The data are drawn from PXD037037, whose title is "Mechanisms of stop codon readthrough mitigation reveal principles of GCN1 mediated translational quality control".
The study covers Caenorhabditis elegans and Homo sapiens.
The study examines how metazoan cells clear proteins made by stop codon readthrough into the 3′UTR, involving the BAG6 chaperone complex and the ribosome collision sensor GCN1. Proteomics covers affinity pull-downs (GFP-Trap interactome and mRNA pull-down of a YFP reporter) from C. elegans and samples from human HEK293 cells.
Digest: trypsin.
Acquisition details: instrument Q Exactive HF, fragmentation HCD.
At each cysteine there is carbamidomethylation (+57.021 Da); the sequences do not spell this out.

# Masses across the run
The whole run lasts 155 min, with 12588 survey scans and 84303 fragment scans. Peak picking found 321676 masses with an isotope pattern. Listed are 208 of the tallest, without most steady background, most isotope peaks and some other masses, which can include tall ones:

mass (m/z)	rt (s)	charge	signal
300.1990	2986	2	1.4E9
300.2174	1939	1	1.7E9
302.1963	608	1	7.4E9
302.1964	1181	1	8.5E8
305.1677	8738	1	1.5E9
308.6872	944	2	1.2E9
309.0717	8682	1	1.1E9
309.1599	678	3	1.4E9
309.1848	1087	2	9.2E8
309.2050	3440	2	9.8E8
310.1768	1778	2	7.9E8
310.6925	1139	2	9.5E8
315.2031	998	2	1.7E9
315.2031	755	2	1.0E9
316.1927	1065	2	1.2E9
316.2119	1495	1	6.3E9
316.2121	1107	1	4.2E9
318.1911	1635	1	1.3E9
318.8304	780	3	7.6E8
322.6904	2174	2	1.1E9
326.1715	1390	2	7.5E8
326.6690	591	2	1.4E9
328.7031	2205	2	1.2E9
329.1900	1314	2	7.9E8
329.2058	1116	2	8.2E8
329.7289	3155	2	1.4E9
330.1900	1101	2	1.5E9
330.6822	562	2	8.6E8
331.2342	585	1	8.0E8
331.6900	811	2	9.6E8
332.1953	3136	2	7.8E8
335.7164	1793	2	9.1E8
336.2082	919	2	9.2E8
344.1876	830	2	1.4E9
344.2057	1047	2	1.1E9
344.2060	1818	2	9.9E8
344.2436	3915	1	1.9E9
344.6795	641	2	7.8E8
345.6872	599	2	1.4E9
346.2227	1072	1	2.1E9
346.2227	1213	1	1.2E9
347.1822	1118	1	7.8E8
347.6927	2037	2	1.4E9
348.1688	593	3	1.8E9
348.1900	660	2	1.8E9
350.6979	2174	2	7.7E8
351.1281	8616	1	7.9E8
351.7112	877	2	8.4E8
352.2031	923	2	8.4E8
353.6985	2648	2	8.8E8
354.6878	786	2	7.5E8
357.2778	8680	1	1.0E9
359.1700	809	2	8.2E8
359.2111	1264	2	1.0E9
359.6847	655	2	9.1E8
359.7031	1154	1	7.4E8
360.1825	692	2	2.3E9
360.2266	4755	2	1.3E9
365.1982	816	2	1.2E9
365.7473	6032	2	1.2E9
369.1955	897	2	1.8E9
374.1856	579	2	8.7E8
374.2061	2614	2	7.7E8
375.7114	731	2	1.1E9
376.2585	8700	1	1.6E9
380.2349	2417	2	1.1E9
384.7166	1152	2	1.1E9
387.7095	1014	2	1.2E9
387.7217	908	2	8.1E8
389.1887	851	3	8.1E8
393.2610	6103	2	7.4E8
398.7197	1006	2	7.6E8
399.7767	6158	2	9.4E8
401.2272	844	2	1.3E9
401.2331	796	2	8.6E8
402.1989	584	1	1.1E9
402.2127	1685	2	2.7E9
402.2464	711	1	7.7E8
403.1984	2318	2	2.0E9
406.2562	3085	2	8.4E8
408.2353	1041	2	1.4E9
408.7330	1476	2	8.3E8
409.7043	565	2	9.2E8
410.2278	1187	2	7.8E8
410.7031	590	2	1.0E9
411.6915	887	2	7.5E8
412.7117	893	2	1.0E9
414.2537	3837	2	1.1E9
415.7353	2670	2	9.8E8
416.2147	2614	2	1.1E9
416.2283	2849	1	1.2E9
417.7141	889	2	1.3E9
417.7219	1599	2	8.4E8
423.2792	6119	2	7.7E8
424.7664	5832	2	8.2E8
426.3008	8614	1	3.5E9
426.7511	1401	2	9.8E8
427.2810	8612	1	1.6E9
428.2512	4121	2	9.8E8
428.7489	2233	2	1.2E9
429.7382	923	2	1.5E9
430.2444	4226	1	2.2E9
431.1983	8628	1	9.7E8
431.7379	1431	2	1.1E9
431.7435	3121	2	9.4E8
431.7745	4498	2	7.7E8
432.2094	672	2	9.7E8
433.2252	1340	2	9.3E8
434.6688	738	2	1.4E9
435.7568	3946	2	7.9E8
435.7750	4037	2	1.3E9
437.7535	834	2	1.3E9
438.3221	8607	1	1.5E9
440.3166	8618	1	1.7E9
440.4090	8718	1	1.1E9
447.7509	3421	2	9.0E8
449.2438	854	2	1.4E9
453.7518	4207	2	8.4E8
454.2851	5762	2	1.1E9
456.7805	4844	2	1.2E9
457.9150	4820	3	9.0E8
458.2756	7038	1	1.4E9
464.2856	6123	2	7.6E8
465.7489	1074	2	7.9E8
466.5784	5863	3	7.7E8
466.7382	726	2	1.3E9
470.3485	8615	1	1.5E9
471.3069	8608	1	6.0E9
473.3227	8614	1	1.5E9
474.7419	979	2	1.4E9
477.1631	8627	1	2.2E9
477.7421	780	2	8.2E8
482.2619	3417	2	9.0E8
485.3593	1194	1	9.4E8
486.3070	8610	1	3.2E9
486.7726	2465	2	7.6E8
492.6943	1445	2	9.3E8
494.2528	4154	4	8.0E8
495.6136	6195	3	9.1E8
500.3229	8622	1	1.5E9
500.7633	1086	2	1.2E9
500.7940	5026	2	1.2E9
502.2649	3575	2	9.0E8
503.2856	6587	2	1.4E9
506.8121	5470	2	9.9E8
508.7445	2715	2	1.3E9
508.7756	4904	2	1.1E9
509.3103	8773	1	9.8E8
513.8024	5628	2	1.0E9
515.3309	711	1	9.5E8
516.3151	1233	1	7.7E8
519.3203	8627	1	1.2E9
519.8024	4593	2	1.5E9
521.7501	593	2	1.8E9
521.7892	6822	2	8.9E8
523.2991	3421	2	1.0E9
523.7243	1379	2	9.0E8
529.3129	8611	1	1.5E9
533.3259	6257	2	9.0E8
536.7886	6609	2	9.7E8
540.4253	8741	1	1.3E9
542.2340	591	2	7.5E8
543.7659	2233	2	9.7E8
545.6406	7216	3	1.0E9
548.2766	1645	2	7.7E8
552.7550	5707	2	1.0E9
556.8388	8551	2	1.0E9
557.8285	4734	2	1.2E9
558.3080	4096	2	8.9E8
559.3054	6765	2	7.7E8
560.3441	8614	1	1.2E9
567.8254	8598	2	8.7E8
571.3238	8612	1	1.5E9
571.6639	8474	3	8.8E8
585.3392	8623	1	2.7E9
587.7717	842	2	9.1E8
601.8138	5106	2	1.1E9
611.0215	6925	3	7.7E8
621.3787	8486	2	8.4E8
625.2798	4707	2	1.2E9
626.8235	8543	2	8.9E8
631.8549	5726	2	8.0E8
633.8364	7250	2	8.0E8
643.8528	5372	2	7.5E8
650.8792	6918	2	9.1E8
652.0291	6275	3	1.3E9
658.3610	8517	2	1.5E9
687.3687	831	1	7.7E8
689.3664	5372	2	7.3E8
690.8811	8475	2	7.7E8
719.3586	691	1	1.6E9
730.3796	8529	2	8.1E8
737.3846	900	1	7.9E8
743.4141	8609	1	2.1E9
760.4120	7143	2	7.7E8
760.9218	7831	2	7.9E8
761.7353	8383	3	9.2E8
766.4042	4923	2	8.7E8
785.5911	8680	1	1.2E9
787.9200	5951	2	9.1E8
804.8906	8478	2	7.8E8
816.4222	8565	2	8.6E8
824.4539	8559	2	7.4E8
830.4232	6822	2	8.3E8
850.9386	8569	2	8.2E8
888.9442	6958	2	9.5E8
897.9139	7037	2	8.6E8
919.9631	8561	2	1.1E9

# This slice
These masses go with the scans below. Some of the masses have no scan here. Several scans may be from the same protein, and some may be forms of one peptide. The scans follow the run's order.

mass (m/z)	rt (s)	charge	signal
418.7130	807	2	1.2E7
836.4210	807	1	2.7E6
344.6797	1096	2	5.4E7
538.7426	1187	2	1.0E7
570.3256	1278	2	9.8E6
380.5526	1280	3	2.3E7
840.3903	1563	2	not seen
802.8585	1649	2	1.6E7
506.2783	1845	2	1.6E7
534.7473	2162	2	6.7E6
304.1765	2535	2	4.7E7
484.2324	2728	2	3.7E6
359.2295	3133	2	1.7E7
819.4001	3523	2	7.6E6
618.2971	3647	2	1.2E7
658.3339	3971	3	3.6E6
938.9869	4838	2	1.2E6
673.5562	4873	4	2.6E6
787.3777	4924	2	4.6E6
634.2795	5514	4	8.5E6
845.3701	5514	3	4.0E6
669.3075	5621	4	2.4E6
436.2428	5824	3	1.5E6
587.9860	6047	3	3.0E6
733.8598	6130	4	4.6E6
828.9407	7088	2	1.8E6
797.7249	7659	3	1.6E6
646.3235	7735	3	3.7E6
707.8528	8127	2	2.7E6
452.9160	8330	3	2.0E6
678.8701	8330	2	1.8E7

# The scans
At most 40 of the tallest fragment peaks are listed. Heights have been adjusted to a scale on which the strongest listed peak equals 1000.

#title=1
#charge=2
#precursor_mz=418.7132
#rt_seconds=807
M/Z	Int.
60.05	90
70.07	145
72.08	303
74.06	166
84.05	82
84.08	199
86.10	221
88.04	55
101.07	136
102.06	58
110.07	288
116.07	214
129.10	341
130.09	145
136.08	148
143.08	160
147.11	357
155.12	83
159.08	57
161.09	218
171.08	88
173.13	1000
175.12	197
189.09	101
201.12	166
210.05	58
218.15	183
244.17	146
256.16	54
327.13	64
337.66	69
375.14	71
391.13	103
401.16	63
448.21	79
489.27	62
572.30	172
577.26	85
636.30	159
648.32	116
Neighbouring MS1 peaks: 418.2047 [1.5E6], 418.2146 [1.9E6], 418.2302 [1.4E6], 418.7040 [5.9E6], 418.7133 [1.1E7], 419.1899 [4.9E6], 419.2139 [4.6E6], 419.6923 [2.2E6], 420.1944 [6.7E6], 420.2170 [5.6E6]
First choice: TVM[Oxidation]DQVK - high, 98%
Labelled peaks:
72.08	imm V
74.06	a1
84.05	imm Q-NH3
84.08	imm K-NH3
88.04	imm D
101.07	imm Q
129.10	y1-H2O
130.09	y1-NH3
147.11	y1
173.13	a2
201.12	b2
391.13	internal M[Oxidation]DQ
489.27	y4
572.30	y5-CH4SO
636.30	y5

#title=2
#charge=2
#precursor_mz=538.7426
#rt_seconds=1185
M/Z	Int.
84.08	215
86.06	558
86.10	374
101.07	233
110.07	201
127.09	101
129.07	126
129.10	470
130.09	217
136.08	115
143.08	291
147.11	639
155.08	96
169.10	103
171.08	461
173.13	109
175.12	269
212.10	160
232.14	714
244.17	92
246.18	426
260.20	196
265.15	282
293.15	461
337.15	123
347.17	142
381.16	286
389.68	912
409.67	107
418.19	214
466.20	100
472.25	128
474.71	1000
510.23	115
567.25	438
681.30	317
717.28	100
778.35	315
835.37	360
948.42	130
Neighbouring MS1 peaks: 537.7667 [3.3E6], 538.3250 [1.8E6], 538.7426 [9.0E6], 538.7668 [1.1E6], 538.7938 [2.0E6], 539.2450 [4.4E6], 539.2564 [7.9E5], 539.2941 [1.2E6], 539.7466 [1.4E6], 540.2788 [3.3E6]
First choice: GAP[Oxidation]GPNGYDGR - fairly high, 90%
Labelled peaks:
101.07	a2
127.09	internal GP-CO
129.07	b2
136.08	imm Y
143.08	internal P[Oxidation]G-CO
155.08	internal GP
171.08	internal P[Oxidation]G
175.12	y1
212.10	internal PN
232.14	y2
347.17	y3
381.16	y7-NH3++
389.68	y7++
409.67	y8-NH3++
418.19	y8++
466.20	y9-NH3++
474.71	y9++
510.23	b6
567.25	b7
681.30	y6
778.35	y7
835.37	y8
948.42	y9

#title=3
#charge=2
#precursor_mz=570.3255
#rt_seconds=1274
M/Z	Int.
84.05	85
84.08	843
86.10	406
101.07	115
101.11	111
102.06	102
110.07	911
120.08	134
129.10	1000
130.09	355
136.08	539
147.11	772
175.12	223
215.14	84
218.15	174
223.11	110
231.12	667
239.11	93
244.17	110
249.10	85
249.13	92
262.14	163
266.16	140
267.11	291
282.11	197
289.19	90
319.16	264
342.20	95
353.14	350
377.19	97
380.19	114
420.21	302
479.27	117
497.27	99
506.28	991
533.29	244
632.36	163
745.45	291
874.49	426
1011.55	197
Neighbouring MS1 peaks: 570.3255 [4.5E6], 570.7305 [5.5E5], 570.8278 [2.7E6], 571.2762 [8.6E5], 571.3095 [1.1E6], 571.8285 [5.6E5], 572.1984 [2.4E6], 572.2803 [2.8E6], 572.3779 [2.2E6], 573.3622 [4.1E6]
First choice: KHEIVLTGDK - high, 99%
Labelled peaks:
84.05	imm E-H2O
84.08	imm K-NH3
86.10	imm L/I
101.11	a1
102.06	imm E
110.07	imm H
129.10	y1-H2O
130.09	y1-NH3
147.11	y1
215.14	internal LT
239.11	internal HE-CO
249.10	internal HE-H2O
249.13	b2-NH3
262.14	y2
266.16	b2
267.11	internal HE
319.16	y3
342.20	internal EIV
377.19	b3-H2O
380.19	internal HEI
420.21	y4
479.27	internal HEIV
497.27	b9++
506.28	y9++
533.29	y5
632.36	y6
745.45	y7
874.49	y8
1011.55	y9

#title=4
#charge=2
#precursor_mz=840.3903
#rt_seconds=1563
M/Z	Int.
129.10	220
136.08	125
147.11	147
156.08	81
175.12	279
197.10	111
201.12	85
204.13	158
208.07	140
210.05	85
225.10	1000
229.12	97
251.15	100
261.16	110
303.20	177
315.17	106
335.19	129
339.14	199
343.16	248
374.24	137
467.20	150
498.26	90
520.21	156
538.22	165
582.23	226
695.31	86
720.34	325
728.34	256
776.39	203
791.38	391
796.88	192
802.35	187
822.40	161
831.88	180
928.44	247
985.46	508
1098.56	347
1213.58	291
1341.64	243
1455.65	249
First choice: SHNQDLGHAGSCLQR - high, 99%
Labelled peaks:
175.12	y1
197.10	a2
201.12	internal DL-CO
225.10	b2
229.12	internal DL
339.14	b3
467.20	b4
582.23	b5
695.31	b6
720.34	y6
728.34	y13++
791.38	y7
796.88	y14++
831.88	prec-NH3++
928.44	y8
985.46	y9
1098.56	y10
1213.58	y11
1341.64	y12
1455.65	y13

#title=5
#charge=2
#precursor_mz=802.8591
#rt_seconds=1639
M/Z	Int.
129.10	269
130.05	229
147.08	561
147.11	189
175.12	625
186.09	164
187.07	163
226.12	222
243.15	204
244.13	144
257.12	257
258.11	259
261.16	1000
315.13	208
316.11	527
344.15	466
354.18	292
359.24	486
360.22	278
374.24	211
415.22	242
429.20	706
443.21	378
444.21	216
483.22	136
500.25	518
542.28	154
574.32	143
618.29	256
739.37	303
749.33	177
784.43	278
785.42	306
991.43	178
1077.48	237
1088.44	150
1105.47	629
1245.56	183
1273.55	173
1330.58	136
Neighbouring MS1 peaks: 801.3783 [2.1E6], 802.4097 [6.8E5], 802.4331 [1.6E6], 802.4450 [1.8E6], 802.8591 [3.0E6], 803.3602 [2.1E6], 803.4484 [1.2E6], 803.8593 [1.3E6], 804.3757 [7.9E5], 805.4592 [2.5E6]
First choice: DRYNAENQNPAGQQ - fairly high, 90%
Labelled peaks:
130.05	y1-NH3
147.08	y1
226.12	internal PAG
257.12	y2-H2O
258.11	y2-NH3
315.13	y3-NH3
354.18	internal PAGQ
483.22	y5-NH3
500.25	y5
749.33	b6
991.43	b8
1077.48	a9
1088.44	b9-NH3
1105.47	b9
1245.56	a11
1273.55	b11
1330.58	b12

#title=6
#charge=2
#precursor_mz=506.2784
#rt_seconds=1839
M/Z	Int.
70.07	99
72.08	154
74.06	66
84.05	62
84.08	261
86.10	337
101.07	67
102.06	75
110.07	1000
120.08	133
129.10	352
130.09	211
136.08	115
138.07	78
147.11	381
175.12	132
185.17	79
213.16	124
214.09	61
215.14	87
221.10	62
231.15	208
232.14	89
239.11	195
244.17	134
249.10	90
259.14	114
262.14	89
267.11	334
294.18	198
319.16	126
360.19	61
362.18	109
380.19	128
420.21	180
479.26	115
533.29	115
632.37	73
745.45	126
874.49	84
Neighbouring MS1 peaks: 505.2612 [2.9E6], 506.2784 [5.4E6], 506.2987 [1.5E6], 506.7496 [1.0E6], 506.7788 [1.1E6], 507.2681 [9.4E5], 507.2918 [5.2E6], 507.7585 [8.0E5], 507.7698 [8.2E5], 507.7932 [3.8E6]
Compared with scan 3, the neutral mass is about 128.09 Da lighter. Recurring here: scan 3's y1, y2, y3, y4, y5, y6, y7 and y8.
First choice: HEIVLTGDK - high, 99%
Labelled peaks:
72.08	imm V
74.06	imm T
84.05	imm E-H2O
84.08	imm K-NH3
86.10	imm L/I
102.06	imm E
110.07	imm H
129.10	y1-H2O
130.09	y1-NH3
147.11	y1
185.17	internal IV-CO
213.16	internal IV
215.14	internal LT
239.11	a2
249.10	b2-H2O
262.14	y2
267.11	b2
319.16	y3
362.18	b3-H2O
380.19	b3
420.21	y4
479.26	b4
533.29	y5
632.37	y6
745.45	y7
874.49	y8

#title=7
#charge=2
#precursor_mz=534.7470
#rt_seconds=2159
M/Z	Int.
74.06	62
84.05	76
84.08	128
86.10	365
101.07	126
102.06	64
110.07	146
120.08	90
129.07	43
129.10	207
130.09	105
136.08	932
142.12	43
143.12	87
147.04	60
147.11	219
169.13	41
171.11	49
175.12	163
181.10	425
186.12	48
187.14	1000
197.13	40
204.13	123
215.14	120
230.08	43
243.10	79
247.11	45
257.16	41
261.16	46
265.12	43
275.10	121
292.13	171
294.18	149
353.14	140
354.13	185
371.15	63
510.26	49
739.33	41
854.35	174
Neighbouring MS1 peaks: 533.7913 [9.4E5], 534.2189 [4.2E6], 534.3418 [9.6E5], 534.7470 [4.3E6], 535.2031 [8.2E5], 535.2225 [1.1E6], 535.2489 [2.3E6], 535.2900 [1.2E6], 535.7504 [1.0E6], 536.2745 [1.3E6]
First choice: TIDNDSEFK - high, 99%
Labelled peaks:
74.06	a1
84.05	imm E-H2O
84.08	imm K-NH3
86.10	imm L/I
102.06	imm E
120.08	imm F
129.10	y1-H2O
130.09	y1-NH3
147.11	y1
187.14	a2
197.13	b2-H2O
215.14	b2
294.18	y2
510.26	y4
739.33	y6
854.35	y7

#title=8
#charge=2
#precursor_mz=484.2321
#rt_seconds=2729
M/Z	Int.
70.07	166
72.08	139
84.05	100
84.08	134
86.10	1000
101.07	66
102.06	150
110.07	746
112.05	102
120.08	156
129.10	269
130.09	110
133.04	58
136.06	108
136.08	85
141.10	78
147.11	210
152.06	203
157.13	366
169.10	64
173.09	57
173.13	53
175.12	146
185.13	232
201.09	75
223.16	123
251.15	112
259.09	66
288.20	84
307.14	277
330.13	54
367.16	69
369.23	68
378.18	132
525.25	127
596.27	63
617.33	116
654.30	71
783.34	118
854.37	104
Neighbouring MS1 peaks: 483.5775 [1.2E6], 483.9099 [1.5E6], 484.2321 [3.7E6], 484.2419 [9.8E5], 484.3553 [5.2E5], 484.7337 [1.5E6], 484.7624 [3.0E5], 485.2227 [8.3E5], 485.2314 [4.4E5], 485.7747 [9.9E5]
First choice: LAEEFACK - high, 99%
Labelled peaks:
84.05	imm E-H2O
84.08	imm K-NH3
86.10	imm L/I
102.06	imm E
120.08	imm F
129.10	y1-H2O
130.09	y1-NH3
133.04	imm C(cam)
147.11	y1
157.13	a2
173.09	internal AE-CO
185.13	b2
201.09	internal AE
259.09	internal EE
307.14	y2
330.13	internal AEE
378.18	y3
525.25	y4
654.30	y5
783.34	y6
854.37	y7

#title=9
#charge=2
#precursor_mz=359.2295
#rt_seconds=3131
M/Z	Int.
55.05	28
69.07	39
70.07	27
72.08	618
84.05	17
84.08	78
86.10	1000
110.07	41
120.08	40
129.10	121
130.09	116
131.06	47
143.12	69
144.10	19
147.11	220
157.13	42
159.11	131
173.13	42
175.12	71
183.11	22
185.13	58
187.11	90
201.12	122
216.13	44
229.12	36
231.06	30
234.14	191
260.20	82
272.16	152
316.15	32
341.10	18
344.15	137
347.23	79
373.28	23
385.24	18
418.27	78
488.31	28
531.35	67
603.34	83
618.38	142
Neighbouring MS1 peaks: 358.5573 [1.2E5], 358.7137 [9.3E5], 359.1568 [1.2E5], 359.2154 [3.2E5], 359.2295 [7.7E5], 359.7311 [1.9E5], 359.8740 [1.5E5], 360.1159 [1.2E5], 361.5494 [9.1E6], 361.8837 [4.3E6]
First choice: no reliable match

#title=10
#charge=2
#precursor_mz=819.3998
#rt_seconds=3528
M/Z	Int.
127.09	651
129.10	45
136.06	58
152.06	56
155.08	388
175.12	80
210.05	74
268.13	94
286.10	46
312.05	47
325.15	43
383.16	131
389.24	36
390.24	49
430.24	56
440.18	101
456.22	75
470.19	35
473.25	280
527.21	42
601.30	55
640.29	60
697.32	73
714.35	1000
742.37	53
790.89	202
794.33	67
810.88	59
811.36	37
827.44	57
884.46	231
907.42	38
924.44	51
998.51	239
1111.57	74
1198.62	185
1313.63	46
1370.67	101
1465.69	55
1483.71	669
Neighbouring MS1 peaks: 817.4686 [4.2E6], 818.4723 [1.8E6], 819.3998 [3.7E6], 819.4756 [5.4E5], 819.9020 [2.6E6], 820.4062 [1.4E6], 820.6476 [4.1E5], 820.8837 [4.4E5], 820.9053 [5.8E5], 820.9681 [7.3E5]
First choice: GPP[Oxidation]GDSLNGLP[Oxidation]GAP[Oxidation]GQR - medium, 75%
Labelled peaks:
127.09	a2
155.08	b2
175.12	y1
268.13	b3
286.10	internal P[Oxidation]GD
325.15	b4
383.16	internal PP[Oxidation]GD
440.18	b5
456.22	y4-NH3
470.19	internal PP[Oxidation]GDS
473.25	y4
527.21	b6
601.30	y6
640.29	b7
697.32	y7-NH3
714.35	y7
742.37	y15++
790.89	y16++
794.33	b9-NH3
810.88	prec-NH3++
811.36	b9
827.44	y8
884.46	y9
907.42	b10-NH3
924.44	b10
998.51	y10
1111.57	y11
1198.62	y12
1313.63	y13
1370.67	y14
1465.69	y15-H2O
1483.71	y15

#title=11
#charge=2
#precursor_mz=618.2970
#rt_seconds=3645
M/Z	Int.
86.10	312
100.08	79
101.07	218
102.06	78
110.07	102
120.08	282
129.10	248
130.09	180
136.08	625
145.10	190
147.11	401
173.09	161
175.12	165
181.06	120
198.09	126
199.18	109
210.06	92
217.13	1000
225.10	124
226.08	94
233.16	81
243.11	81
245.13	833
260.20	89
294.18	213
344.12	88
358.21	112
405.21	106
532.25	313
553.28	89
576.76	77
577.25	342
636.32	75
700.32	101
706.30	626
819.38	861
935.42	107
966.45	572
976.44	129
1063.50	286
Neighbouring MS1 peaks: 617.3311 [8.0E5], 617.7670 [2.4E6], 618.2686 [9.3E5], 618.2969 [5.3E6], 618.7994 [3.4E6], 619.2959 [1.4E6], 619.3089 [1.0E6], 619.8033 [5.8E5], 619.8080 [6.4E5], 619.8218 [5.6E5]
First choice: ATPFIECNGAR - high, 99%
Labelled peaks:
86.10	imm L/I
102.06	imm E
120.08	imm F
145.10	a2
173.09	b2
175.12	y1
217.13	internal PF-CO
243.11	internal NGA
245.13	internal PF
358.21	internal PFI
532.25	y9++
577.25	y5
706.30	y6
819.38	b7
966.45	y8
1063.50	y9

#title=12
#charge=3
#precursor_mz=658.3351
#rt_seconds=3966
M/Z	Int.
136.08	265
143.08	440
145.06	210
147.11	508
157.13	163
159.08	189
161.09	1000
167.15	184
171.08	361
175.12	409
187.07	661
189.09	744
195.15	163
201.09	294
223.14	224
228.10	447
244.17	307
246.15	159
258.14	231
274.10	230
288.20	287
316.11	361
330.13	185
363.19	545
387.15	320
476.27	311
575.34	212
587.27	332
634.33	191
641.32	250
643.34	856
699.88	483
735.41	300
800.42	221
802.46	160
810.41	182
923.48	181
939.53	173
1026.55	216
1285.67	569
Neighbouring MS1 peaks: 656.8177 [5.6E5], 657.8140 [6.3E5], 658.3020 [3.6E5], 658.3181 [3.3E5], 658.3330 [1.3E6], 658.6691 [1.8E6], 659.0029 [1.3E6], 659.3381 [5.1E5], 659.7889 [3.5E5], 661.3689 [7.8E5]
First choice: TSGEEAIGTTSHQVVLSEK - high, 99%
Labelled peaks:
145.06	internal SG
147.11	y1
159.08	internal GT
161.09	a2
171.08	b2-H2O
187.07	internal GE
189.09	b2
201.09	internal EA
228.10	b3-H2O
258.14	y2-H2O
274.10	internal SGE
316.11	internal GEE
330.13	internal EEA
363.19	y3
387.15	internal GEEA
476.27	y4
575.34	y5
634.33	y12-H2O++
643.34	y12++
699.88	y13++
735.41	y14++
802.46	y7
939.53	y8
1026.55	y9
1285.67	y12

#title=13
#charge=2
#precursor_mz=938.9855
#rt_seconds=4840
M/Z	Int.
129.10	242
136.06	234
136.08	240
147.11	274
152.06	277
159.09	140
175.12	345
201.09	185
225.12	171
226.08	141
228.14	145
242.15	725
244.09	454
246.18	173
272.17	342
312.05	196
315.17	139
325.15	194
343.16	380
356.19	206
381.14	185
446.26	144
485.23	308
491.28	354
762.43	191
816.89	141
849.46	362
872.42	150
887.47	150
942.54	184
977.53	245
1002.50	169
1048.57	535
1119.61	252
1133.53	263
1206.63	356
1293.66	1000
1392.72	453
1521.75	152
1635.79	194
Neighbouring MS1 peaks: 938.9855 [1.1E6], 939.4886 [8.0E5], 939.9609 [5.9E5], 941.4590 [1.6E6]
First choice: LQNEVSSAAQSTGISSAVK - high, 99%
Labelled peaks:
129.10	y1-H2O
147.11	y1
225.12	b2-NH3
226.08	internal NE-H2O
242.15	b2
244.09	internal NE
246.18	y2
325.15	internal NEV-H2O
343.16	internal NEV
356.19	b3
485.23	b4
491.28	y5
762.43	y8
849.46	y9
977.53	y10
1048.57	y11
1119.61	y12
1206.63	y13
1293.66	y14
1392.72	y15
1521.75	y16
1635.79	y17

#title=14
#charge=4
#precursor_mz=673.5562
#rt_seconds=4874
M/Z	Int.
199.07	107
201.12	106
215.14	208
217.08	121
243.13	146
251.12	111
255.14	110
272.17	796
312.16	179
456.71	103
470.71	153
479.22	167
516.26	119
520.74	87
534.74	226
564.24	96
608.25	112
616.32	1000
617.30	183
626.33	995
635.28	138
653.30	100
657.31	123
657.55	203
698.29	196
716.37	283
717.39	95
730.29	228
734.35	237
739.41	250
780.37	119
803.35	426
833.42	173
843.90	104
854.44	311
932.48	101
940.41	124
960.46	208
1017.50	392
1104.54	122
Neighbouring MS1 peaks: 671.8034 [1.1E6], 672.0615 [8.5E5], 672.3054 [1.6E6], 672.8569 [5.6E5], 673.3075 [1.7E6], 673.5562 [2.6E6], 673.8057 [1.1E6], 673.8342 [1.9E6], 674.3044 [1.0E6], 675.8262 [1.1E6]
First choice: RTTEEADHQM[Oxidation]EDPFRDPFAEPR picked at isotope +1 - fairly high, 90%
Labelled peaks:
255.14	y2-NH3
272.17	y2
470.71	b8++
516.26	internal DPFR
534.74	b9++
608.25	b10++
616.32	y10++
657.31	prec-CH4SO++++
657.55	prec-CH4SO++++ M+1
716.37	y6
730.29	b12++
803.35	b7
940.41	b8

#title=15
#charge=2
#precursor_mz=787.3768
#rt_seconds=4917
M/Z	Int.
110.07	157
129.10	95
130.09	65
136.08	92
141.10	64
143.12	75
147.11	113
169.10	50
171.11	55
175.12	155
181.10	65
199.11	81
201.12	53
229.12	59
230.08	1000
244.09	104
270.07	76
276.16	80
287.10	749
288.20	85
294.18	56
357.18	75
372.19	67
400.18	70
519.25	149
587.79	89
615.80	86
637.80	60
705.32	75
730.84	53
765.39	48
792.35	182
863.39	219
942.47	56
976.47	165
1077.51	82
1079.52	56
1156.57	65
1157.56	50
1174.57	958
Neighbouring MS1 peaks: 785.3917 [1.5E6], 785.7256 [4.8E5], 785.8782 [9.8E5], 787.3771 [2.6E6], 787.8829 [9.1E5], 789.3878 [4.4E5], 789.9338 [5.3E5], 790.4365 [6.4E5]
First choice: NDGLPTLASADNETR - high, 99%
Labelled peaks:
143.12	internal GL-CO
171.11	internal GL
175.12	y1
181.10	internal PT-H2O
199.11	internal PT
230.08	b2
244.09	internal NE
270.07	b3-NH3
276.16	y2
287.10	b3
372.19	a4
400.18	b4
519.25	y4
587.79	y11++
705.32	y6
792.35	y7
863.39	y8
976.47	y9
1077.51	y10
1156.57	y11-H2O
1157.56	y11-NH3
1174.57	y11

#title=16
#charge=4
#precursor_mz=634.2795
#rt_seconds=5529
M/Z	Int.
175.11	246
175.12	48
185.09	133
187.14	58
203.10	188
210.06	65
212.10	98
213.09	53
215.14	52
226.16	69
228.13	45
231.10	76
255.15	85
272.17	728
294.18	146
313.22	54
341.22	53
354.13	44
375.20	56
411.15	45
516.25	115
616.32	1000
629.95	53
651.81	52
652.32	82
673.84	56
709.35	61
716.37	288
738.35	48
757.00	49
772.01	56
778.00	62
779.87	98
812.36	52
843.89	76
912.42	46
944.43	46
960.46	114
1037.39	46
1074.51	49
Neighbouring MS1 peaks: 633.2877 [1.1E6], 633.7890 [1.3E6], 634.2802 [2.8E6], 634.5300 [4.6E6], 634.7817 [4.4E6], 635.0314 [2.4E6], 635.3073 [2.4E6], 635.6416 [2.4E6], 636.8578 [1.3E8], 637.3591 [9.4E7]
First choice: TTEEADHQM[Oxidation]EDPFRDPFAEPR - fairly high, 90%
Labelled peaks:
175.11	a2
175.12	y1
185.09	b2-H2O
203.10	b2
213.09	internal DP
231.10	internal TE
255.15	y2-NH3
272.17	y2
516.25	internal DPFR
616.32	y10++
629.95	y15+++
716.37	y6
738.35	y12++
778.00	y19+++
944.43	y15++

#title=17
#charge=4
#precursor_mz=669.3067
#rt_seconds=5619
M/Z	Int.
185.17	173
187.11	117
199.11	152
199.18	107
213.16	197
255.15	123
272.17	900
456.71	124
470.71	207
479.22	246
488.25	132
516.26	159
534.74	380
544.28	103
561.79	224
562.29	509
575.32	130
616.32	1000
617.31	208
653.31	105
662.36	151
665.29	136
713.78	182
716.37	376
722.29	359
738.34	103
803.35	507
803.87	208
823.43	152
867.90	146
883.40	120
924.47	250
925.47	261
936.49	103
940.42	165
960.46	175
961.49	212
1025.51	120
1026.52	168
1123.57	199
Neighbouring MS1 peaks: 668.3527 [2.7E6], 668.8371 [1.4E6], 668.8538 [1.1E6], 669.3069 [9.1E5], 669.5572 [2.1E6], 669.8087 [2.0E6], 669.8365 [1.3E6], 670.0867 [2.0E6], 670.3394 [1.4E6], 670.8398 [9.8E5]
Against scan 16, this peptide measures about 140.11 Da heavier. Recurring here: that scan's y2, y6 and y10++.
First choice: RTTEEADHQMEDPFRDPFAEPR - fairly high, 90%
Labelled peaks:
255.15	y2-NH3
272.17	y2
470.71	b8++
488.25	b4
516.26	internal DPFR
534.74	b9++
616.32	y10++
713.78	b12-NH3++
716.37	y6
722.29	b12++
803.35	b7
803.87	y13++
867.90	y14++
940.42	b8
Another precursor seems to contribute: VDPTTGLIDYDK (2+, m/z 668.84): y5 653.31, y7 823.43, y8 924.47, y9 1025.51

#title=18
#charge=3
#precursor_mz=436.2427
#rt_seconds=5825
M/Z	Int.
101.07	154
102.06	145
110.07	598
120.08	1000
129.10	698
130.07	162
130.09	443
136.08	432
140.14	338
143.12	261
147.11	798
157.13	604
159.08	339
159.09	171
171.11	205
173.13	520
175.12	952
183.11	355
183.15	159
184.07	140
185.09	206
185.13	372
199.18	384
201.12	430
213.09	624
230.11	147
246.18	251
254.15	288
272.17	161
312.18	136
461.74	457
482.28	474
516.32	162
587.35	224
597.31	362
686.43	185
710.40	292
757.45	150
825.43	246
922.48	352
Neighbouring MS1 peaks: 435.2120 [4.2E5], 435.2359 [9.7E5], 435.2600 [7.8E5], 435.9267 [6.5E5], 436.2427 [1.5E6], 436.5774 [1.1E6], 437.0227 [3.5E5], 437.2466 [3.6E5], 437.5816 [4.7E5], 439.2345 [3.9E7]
First choice: LSALPDIDGIHR - high, 99%
Labelled peaks:
110.07	imm H
173.13	a2
175.12	y1
183.11	b2-H2O
201.12	b2
254.15	b3-H2O
312.18	y2
461.74	y8++
482.28	y4
597.31	y5
922.48	y8

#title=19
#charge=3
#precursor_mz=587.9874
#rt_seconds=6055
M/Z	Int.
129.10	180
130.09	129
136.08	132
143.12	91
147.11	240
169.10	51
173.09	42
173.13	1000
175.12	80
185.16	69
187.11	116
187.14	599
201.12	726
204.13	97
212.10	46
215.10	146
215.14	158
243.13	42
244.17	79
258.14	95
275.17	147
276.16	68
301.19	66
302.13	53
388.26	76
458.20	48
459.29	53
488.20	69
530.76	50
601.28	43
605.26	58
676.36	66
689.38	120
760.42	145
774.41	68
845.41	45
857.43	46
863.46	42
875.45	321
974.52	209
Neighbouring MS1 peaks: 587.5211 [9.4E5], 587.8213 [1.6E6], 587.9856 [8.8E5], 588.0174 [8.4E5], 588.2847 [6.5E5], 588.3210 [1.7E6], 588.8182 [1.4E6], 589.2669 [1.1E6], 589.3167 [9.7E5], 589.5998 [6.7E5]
First choice: TLEELEHTHLALVEK - low, 60%
Labelled peaks:
129.10	y1-H2O
130.09	y1-NH3
147.11	y1
187.14	a2
215.14	b2
258.14	y2-H2O
276.16	y2
774.41	y13++
Another precursor seems to contribute: SLVDATEALAGK (2+, m/z 587.82): b2 201.12, y2 204.13, y3 275.17, y4 388.26, y5 459.29, y7 689.38, y8 760.42, y9 875.45, y10 974.52

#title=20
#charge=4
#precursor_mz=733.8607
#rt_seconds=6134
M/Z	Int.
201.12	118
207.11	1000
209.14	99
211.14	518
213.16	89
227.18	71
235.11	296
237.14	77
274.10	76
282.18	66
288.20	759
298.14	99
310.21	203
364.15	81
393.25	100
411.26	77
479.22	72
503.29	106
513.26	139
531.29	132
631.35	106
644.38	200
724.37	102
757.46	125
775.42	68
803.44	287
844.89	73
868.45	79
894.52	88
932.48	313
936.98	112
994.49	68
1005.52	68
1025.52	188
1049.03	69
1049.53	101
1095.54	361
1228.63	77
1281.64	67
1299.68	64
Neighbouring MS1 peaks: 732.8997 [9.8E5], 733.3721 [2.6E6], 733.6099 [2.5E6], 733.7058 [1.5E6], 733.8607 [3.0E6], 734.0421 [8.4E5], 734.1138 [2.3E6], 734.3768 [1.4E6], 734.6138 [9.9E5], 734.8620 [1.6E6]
First choice: SFESDAVVSHHADLHAGNYHLIGADLR picked at isotope +1 - high, 99%
Labelled peaks:
207.11	a2
227.18	internal LI
235.11	b2
274.10	internal SDA
288.20	y2
364.15	b3
531.29	y5
644.38	y6
757.46	y7
775.42	y14++
868.45	y16++
894.52	y8
936.98	y17++
1005.52	y18++
1049.03	y19++
1049.53	y19++ M+1
1228.63	y11
1299.68	y12

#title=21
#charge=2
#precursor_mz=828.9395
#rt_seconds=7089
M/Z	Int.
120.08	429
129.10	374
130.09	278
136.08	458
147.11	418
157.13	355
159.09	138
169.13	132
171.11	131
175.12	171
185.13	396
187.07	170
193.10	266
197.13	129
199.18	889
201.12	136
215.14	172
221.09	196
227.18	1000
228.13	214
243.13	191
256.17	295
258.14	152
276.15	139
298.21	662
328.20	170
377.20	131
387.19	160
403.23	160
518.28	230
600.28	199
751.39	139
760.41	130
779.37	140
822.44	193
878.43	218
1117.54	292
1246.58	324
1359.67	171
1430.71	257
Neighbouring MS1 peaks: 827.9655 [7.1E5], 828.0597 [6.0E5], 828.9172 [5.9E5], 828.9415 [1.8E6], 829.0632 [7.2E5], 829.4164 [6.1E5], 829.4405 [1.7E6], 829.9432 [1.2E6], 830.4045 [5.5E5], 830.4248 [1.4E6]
First choice: ILALEDQNLELEEK - high, 99%
Labelled peaks:
129.10	y1-H2O
130.09	y1-NH3
147.11	y1
157.13	internal LA-CO
185.13	internal LA
199.18	a2
215.14	internal LE-CO
227.18	b2
228.13	internal NL
243.13	internal LE
258.14	y2-H2O
276.15	y2
298.21	b3
387.19	y3-H2O
518.28	y4
760.41	y6
1117.54	y9
1246.58	y10
1359.67	y11
1430.71	y12

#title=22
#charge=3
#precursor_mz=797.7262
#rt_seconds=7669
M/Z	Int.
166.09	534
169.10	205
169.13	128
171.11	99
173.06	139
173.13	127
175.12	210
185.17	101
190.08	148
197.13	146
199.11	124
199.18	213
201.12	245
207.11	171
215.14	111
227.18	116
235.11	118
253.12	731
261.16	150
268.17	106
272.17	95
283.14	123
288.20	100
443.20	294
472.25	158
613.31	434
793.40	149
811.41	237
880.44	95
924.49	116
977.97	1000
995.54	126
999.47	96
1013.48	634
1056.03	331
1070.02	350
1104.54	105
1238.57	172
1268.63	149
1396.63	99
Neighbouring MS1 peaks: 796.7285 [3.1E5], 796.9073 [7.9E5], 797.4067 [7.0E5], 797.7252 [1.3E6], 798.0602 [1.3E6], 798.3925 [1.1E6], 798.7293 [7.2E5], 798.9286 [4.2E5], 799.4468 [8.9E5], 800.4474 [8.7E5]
First choice: GRNDGLPTLASADNETRADALSF - high, 99%
Labelled peaks:
166.09	y1
171.11	internal GL
173.06	internal DG
173.13	internal LS-CO
197.13	internal TL-H2O
199.11	internal PT
201.12	internal LS
215.14	internal TL
235.11	y2-H2O
253.12	y2
268.17	internal GLP
443.20	b4
613.31	b6
793.40	b8-H2O
811.41	b8
880.44	y8
924.49	b9
977.97	b19++
995.54	b10
1013.48	b20++
1070.02	b21++
1104.54	b22-H2O++
1238.57	y11
1268.63	b13
1396.63	y13

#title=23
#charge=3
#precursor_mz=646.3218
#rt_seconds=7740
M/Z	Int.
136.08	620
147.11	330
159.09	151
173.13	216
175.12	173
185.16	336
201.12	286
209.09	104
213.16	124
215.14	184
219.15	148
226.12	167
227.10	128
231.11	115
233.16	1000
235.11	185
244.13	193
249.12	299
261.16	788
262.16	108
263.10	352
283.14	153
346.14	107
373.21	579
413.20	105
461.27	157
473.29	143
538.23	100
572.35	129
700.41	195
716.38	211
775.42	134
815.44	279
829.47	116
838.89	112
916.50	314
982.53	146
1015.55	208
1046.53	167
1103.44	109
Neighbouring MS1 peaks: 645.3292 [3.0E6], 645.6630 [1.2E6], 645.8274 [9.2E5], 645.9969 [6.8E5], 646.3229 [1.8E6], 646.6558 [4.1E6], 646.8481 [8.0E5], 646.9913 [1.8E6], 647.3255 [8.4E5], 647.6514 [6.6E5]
First choice: LFYTDWEHDGVITVNK - fairly high, 90%
Labelled peaks:
136.08	imm Y
147.11	y1
159.09	imm W
233.16	a2
244.13	y2-NH3
261.16	b2
461.27	y4
838.89	b14++
982.53	y9
Another precursor seems to contribute: EFSLDQVINAR (2+, m/z 646.34): y1 175.12, y5 572.35, y6 700.41, y7 815.44, y9 1015.55

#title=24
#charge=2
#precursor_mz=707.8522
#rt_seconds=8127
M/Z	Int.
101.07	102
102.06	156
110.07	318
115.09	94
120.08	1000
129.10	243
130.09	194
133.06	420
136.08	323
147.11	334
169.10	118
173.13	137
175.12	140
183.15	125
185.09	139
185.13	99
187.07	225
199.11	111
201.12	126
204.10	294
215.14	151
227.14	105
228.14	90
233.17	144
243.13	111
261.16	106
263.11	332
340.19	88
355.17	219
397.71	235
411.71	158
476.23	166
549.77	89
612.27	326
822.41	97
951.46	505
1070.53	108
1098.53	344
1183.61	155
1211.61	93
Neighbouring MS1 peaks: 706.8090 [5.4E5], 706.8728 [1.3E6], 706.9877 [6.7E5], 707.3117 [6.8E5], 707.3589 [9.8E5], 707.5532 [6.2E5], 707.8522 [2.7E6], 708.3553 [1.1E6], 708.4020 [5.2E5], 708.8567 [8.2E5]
First choice: DRPENPIEFLAN - high, 99%
Labelled peaks:
102.06	imm E
120.08	imm F
133.06	y1
185.13	internal LA
187.07	y2-NH3
204.10	y2
215.14	internal IE-CO
233.17	internal FL-CO
243.13	internal IE
261.16	internal FL
340.19	internal PIE
355.17	b6++
411.71	b7++
476.23	b8++
549.77	b9++
612.27	b5
822.41	b7
951.46	b8
1070.53	a9
1098.53	b9
1183.61	a10
1211.61	b10

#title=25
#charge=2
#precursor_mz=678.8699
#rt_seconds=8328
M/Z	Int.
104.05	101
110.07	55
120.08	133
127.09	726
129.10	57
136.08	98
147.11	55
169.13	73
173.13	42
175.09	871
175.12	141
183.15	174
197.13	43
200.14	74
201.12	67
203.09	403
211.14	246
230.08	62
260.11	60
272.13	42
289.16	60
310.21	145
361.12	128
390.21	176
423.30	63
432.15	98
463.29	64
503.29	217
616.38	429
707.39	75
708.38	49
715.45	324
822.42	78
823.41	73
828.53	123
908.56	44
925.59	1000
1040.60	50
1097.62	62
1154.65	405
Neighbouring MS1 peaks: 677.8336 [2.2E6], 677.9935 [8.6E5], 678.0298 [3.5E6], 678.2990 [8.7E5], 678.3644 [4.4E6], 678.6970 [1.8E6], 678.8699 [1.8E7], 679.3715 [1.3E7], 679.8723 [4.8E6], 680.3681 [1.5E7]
First choice: AMGGDPLVLLTNR - high, 99%
Labelled peaks:
104.05	imm M
175.09	a2
175.12	y1
183.15	internal PL-CO
203.09	b2
211.14	internal PL
230.08	internal GGD
260.11	b3
272.13	y2-NH3
289.16	y2
310.21	internal PLV
361.12	internal MGGD
390.21	y3
423.30	internal PLVL
432.15	b5
463.29	y8++
503.29	y4
616.38	y5
715.45	y6
828.53	y7
908.56	y8-NH3
925.59	y8
1040.60	y9
1097.62	y10
1154.65	y11

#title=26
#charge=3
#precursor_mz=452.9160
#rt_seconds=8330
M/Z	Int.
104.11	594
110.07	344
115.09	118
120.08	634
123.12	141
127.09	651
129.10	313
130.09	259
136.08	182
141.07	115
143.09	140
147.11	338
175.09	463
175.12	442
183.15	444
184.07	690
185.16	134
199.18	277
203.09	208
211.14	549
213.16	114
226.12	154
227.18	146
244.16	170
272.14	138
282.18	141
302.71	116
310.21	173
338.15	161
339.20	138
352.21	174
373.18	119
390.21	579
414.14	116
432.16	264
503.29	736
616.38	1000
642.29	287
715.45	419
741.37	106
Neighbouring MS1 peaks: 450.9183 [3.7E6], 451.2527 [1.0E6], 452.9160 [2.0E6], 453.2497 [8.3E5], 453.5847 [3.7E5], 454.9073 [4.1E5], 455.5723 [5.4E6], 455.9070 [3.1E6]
Same neutral mass as scan 25, at another charge and at about the same time. Shared peaks include scan 25's b2, b5, y1, y3, y4, y5 and y6.
First choice: AMGGDPLVLLTNR - high, 99%
Labelled peaks:
175.09	a2
175.12	y1
203.09	b2
272.14	y2-NH3
310.21	internal PLV
373.18	y3-NH3
390.21	y3
414.14	b5-H2O
432.16	b5
503.29	y4
616.38	y5
642.29	b7
715.45	y6
741.37	b8

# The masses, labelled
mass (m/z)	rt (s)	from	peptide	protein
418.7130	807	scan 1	TVM[Oxidation]DQVK	gldi-2
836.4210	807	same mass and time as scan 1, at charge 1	TVM[Oxidation]DQVK	gldi-2
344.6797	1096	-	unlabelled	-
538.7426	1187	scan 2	GAP[Oxidation]GPNGYDGR	let-2
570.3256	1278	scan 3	KHEIVLTGDK	gldi-2
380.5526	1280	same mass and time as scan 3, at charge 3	KHEIVLTGDK	gldi-2
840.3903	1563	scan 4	SHNQDLGHAGSCLQR	let-2
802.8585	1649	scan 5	DRYNAENQNPAGQQ	dpy-30
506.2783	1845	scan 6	HEIVLTGDK	gldi-2
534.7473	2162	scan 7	TIDNDSEFK	let-2
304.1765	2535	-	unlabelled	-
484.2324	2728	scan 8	LAEEFACK	gldi-2
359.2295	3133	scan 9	unlabelled	-
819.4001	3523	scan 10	GPP[Oxidation]GDSLNGLP[Oxidation]GAP[Oxidation]GQR (uncertain)	let-2, if the peptide is right
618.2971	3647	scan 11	ATPFIECNGAR	let-2
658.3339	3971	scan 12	TSGEEAIGTTSHQVVLSEK	sec-15
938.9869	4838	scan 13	LQNEVSSAAQSTGISSAVK	prp-3
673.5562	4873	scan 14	RTTEEADHQM[Oxidation]EDPFRDPFAEPR picked at isotope +1	gldi-2
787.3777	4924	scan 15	NDGLPTLASADNETR	gldi-2
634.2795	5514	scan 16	TTEEADHQM[Oxidation]EDPFRDPFAEPR	gldi-2
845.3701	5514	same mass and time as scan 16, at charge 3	TTEEADHQM[Oxidation]EDPFRDPFAEPR	gldi-2
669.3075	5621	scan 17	RTTEEADHQMEDPFRDPFAEPR	gldi-2
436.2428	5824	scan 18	LSALPDIDGIHR	Kinesin motor domain-containing protein (X5M5W2)
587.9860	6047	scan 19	TLEELEHTHLALVEK (uncertain)	sec-15, if the peptide is right
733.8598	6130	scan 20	SFESDAVVSHHADLHAGNYHLIGADLR picked at isotope +1	lcmt-1
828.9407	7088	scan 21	ILALEDQNLELEEK	Kinesin motor domain-containing protein (X5M5W2)
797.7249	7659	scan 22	GRNDGLPTLASADNETRADALSF	gldi-2
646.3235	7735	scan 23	LFYTDWEHDGVITVNK	gldi-2
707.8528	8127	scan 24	DRPENPIEFLAN	dpy-30
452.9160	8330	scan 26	AMGGDPLVLLTNR	gldi-2
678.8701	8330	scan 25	AMGGDPLVLLTNR	gldi-2

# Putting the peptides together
- Scans 1, 3, 6, 8, 14, 15, 16, 17, 22, 23, 25 and 26: 10 peptides of EGF-like domain-containing protein (gldi-2, Q7JP80). These scans cover residues 258-265, 482-494, 560-569, 716-731, 739-745, 864-885 and 889-911 of its 911 residues.
- Scans 2, 4, 7 and 11: 4 peptides of Collagen alpha-2(IV) chain (let-2, P17140). These scans cover residues 504-514, 1568-1582, 1694-1704 and 1720-1728 of its 1758 residues. Scan 10 may belong here too.
- Scans 5 and 24: 2 peptides of Dosage compensation protein dpy-30 (dpy-30, Q10661). These scans cover residues 92-103 and 110-123 of its 123 residues.
- Scans 18 and 21: 2 peptides of Kinesin motor domain-containing protein (CELE_T28C6.7, X5M5W2). These scans cover residues 147-158 and 1531-1544 of its 2318 residues.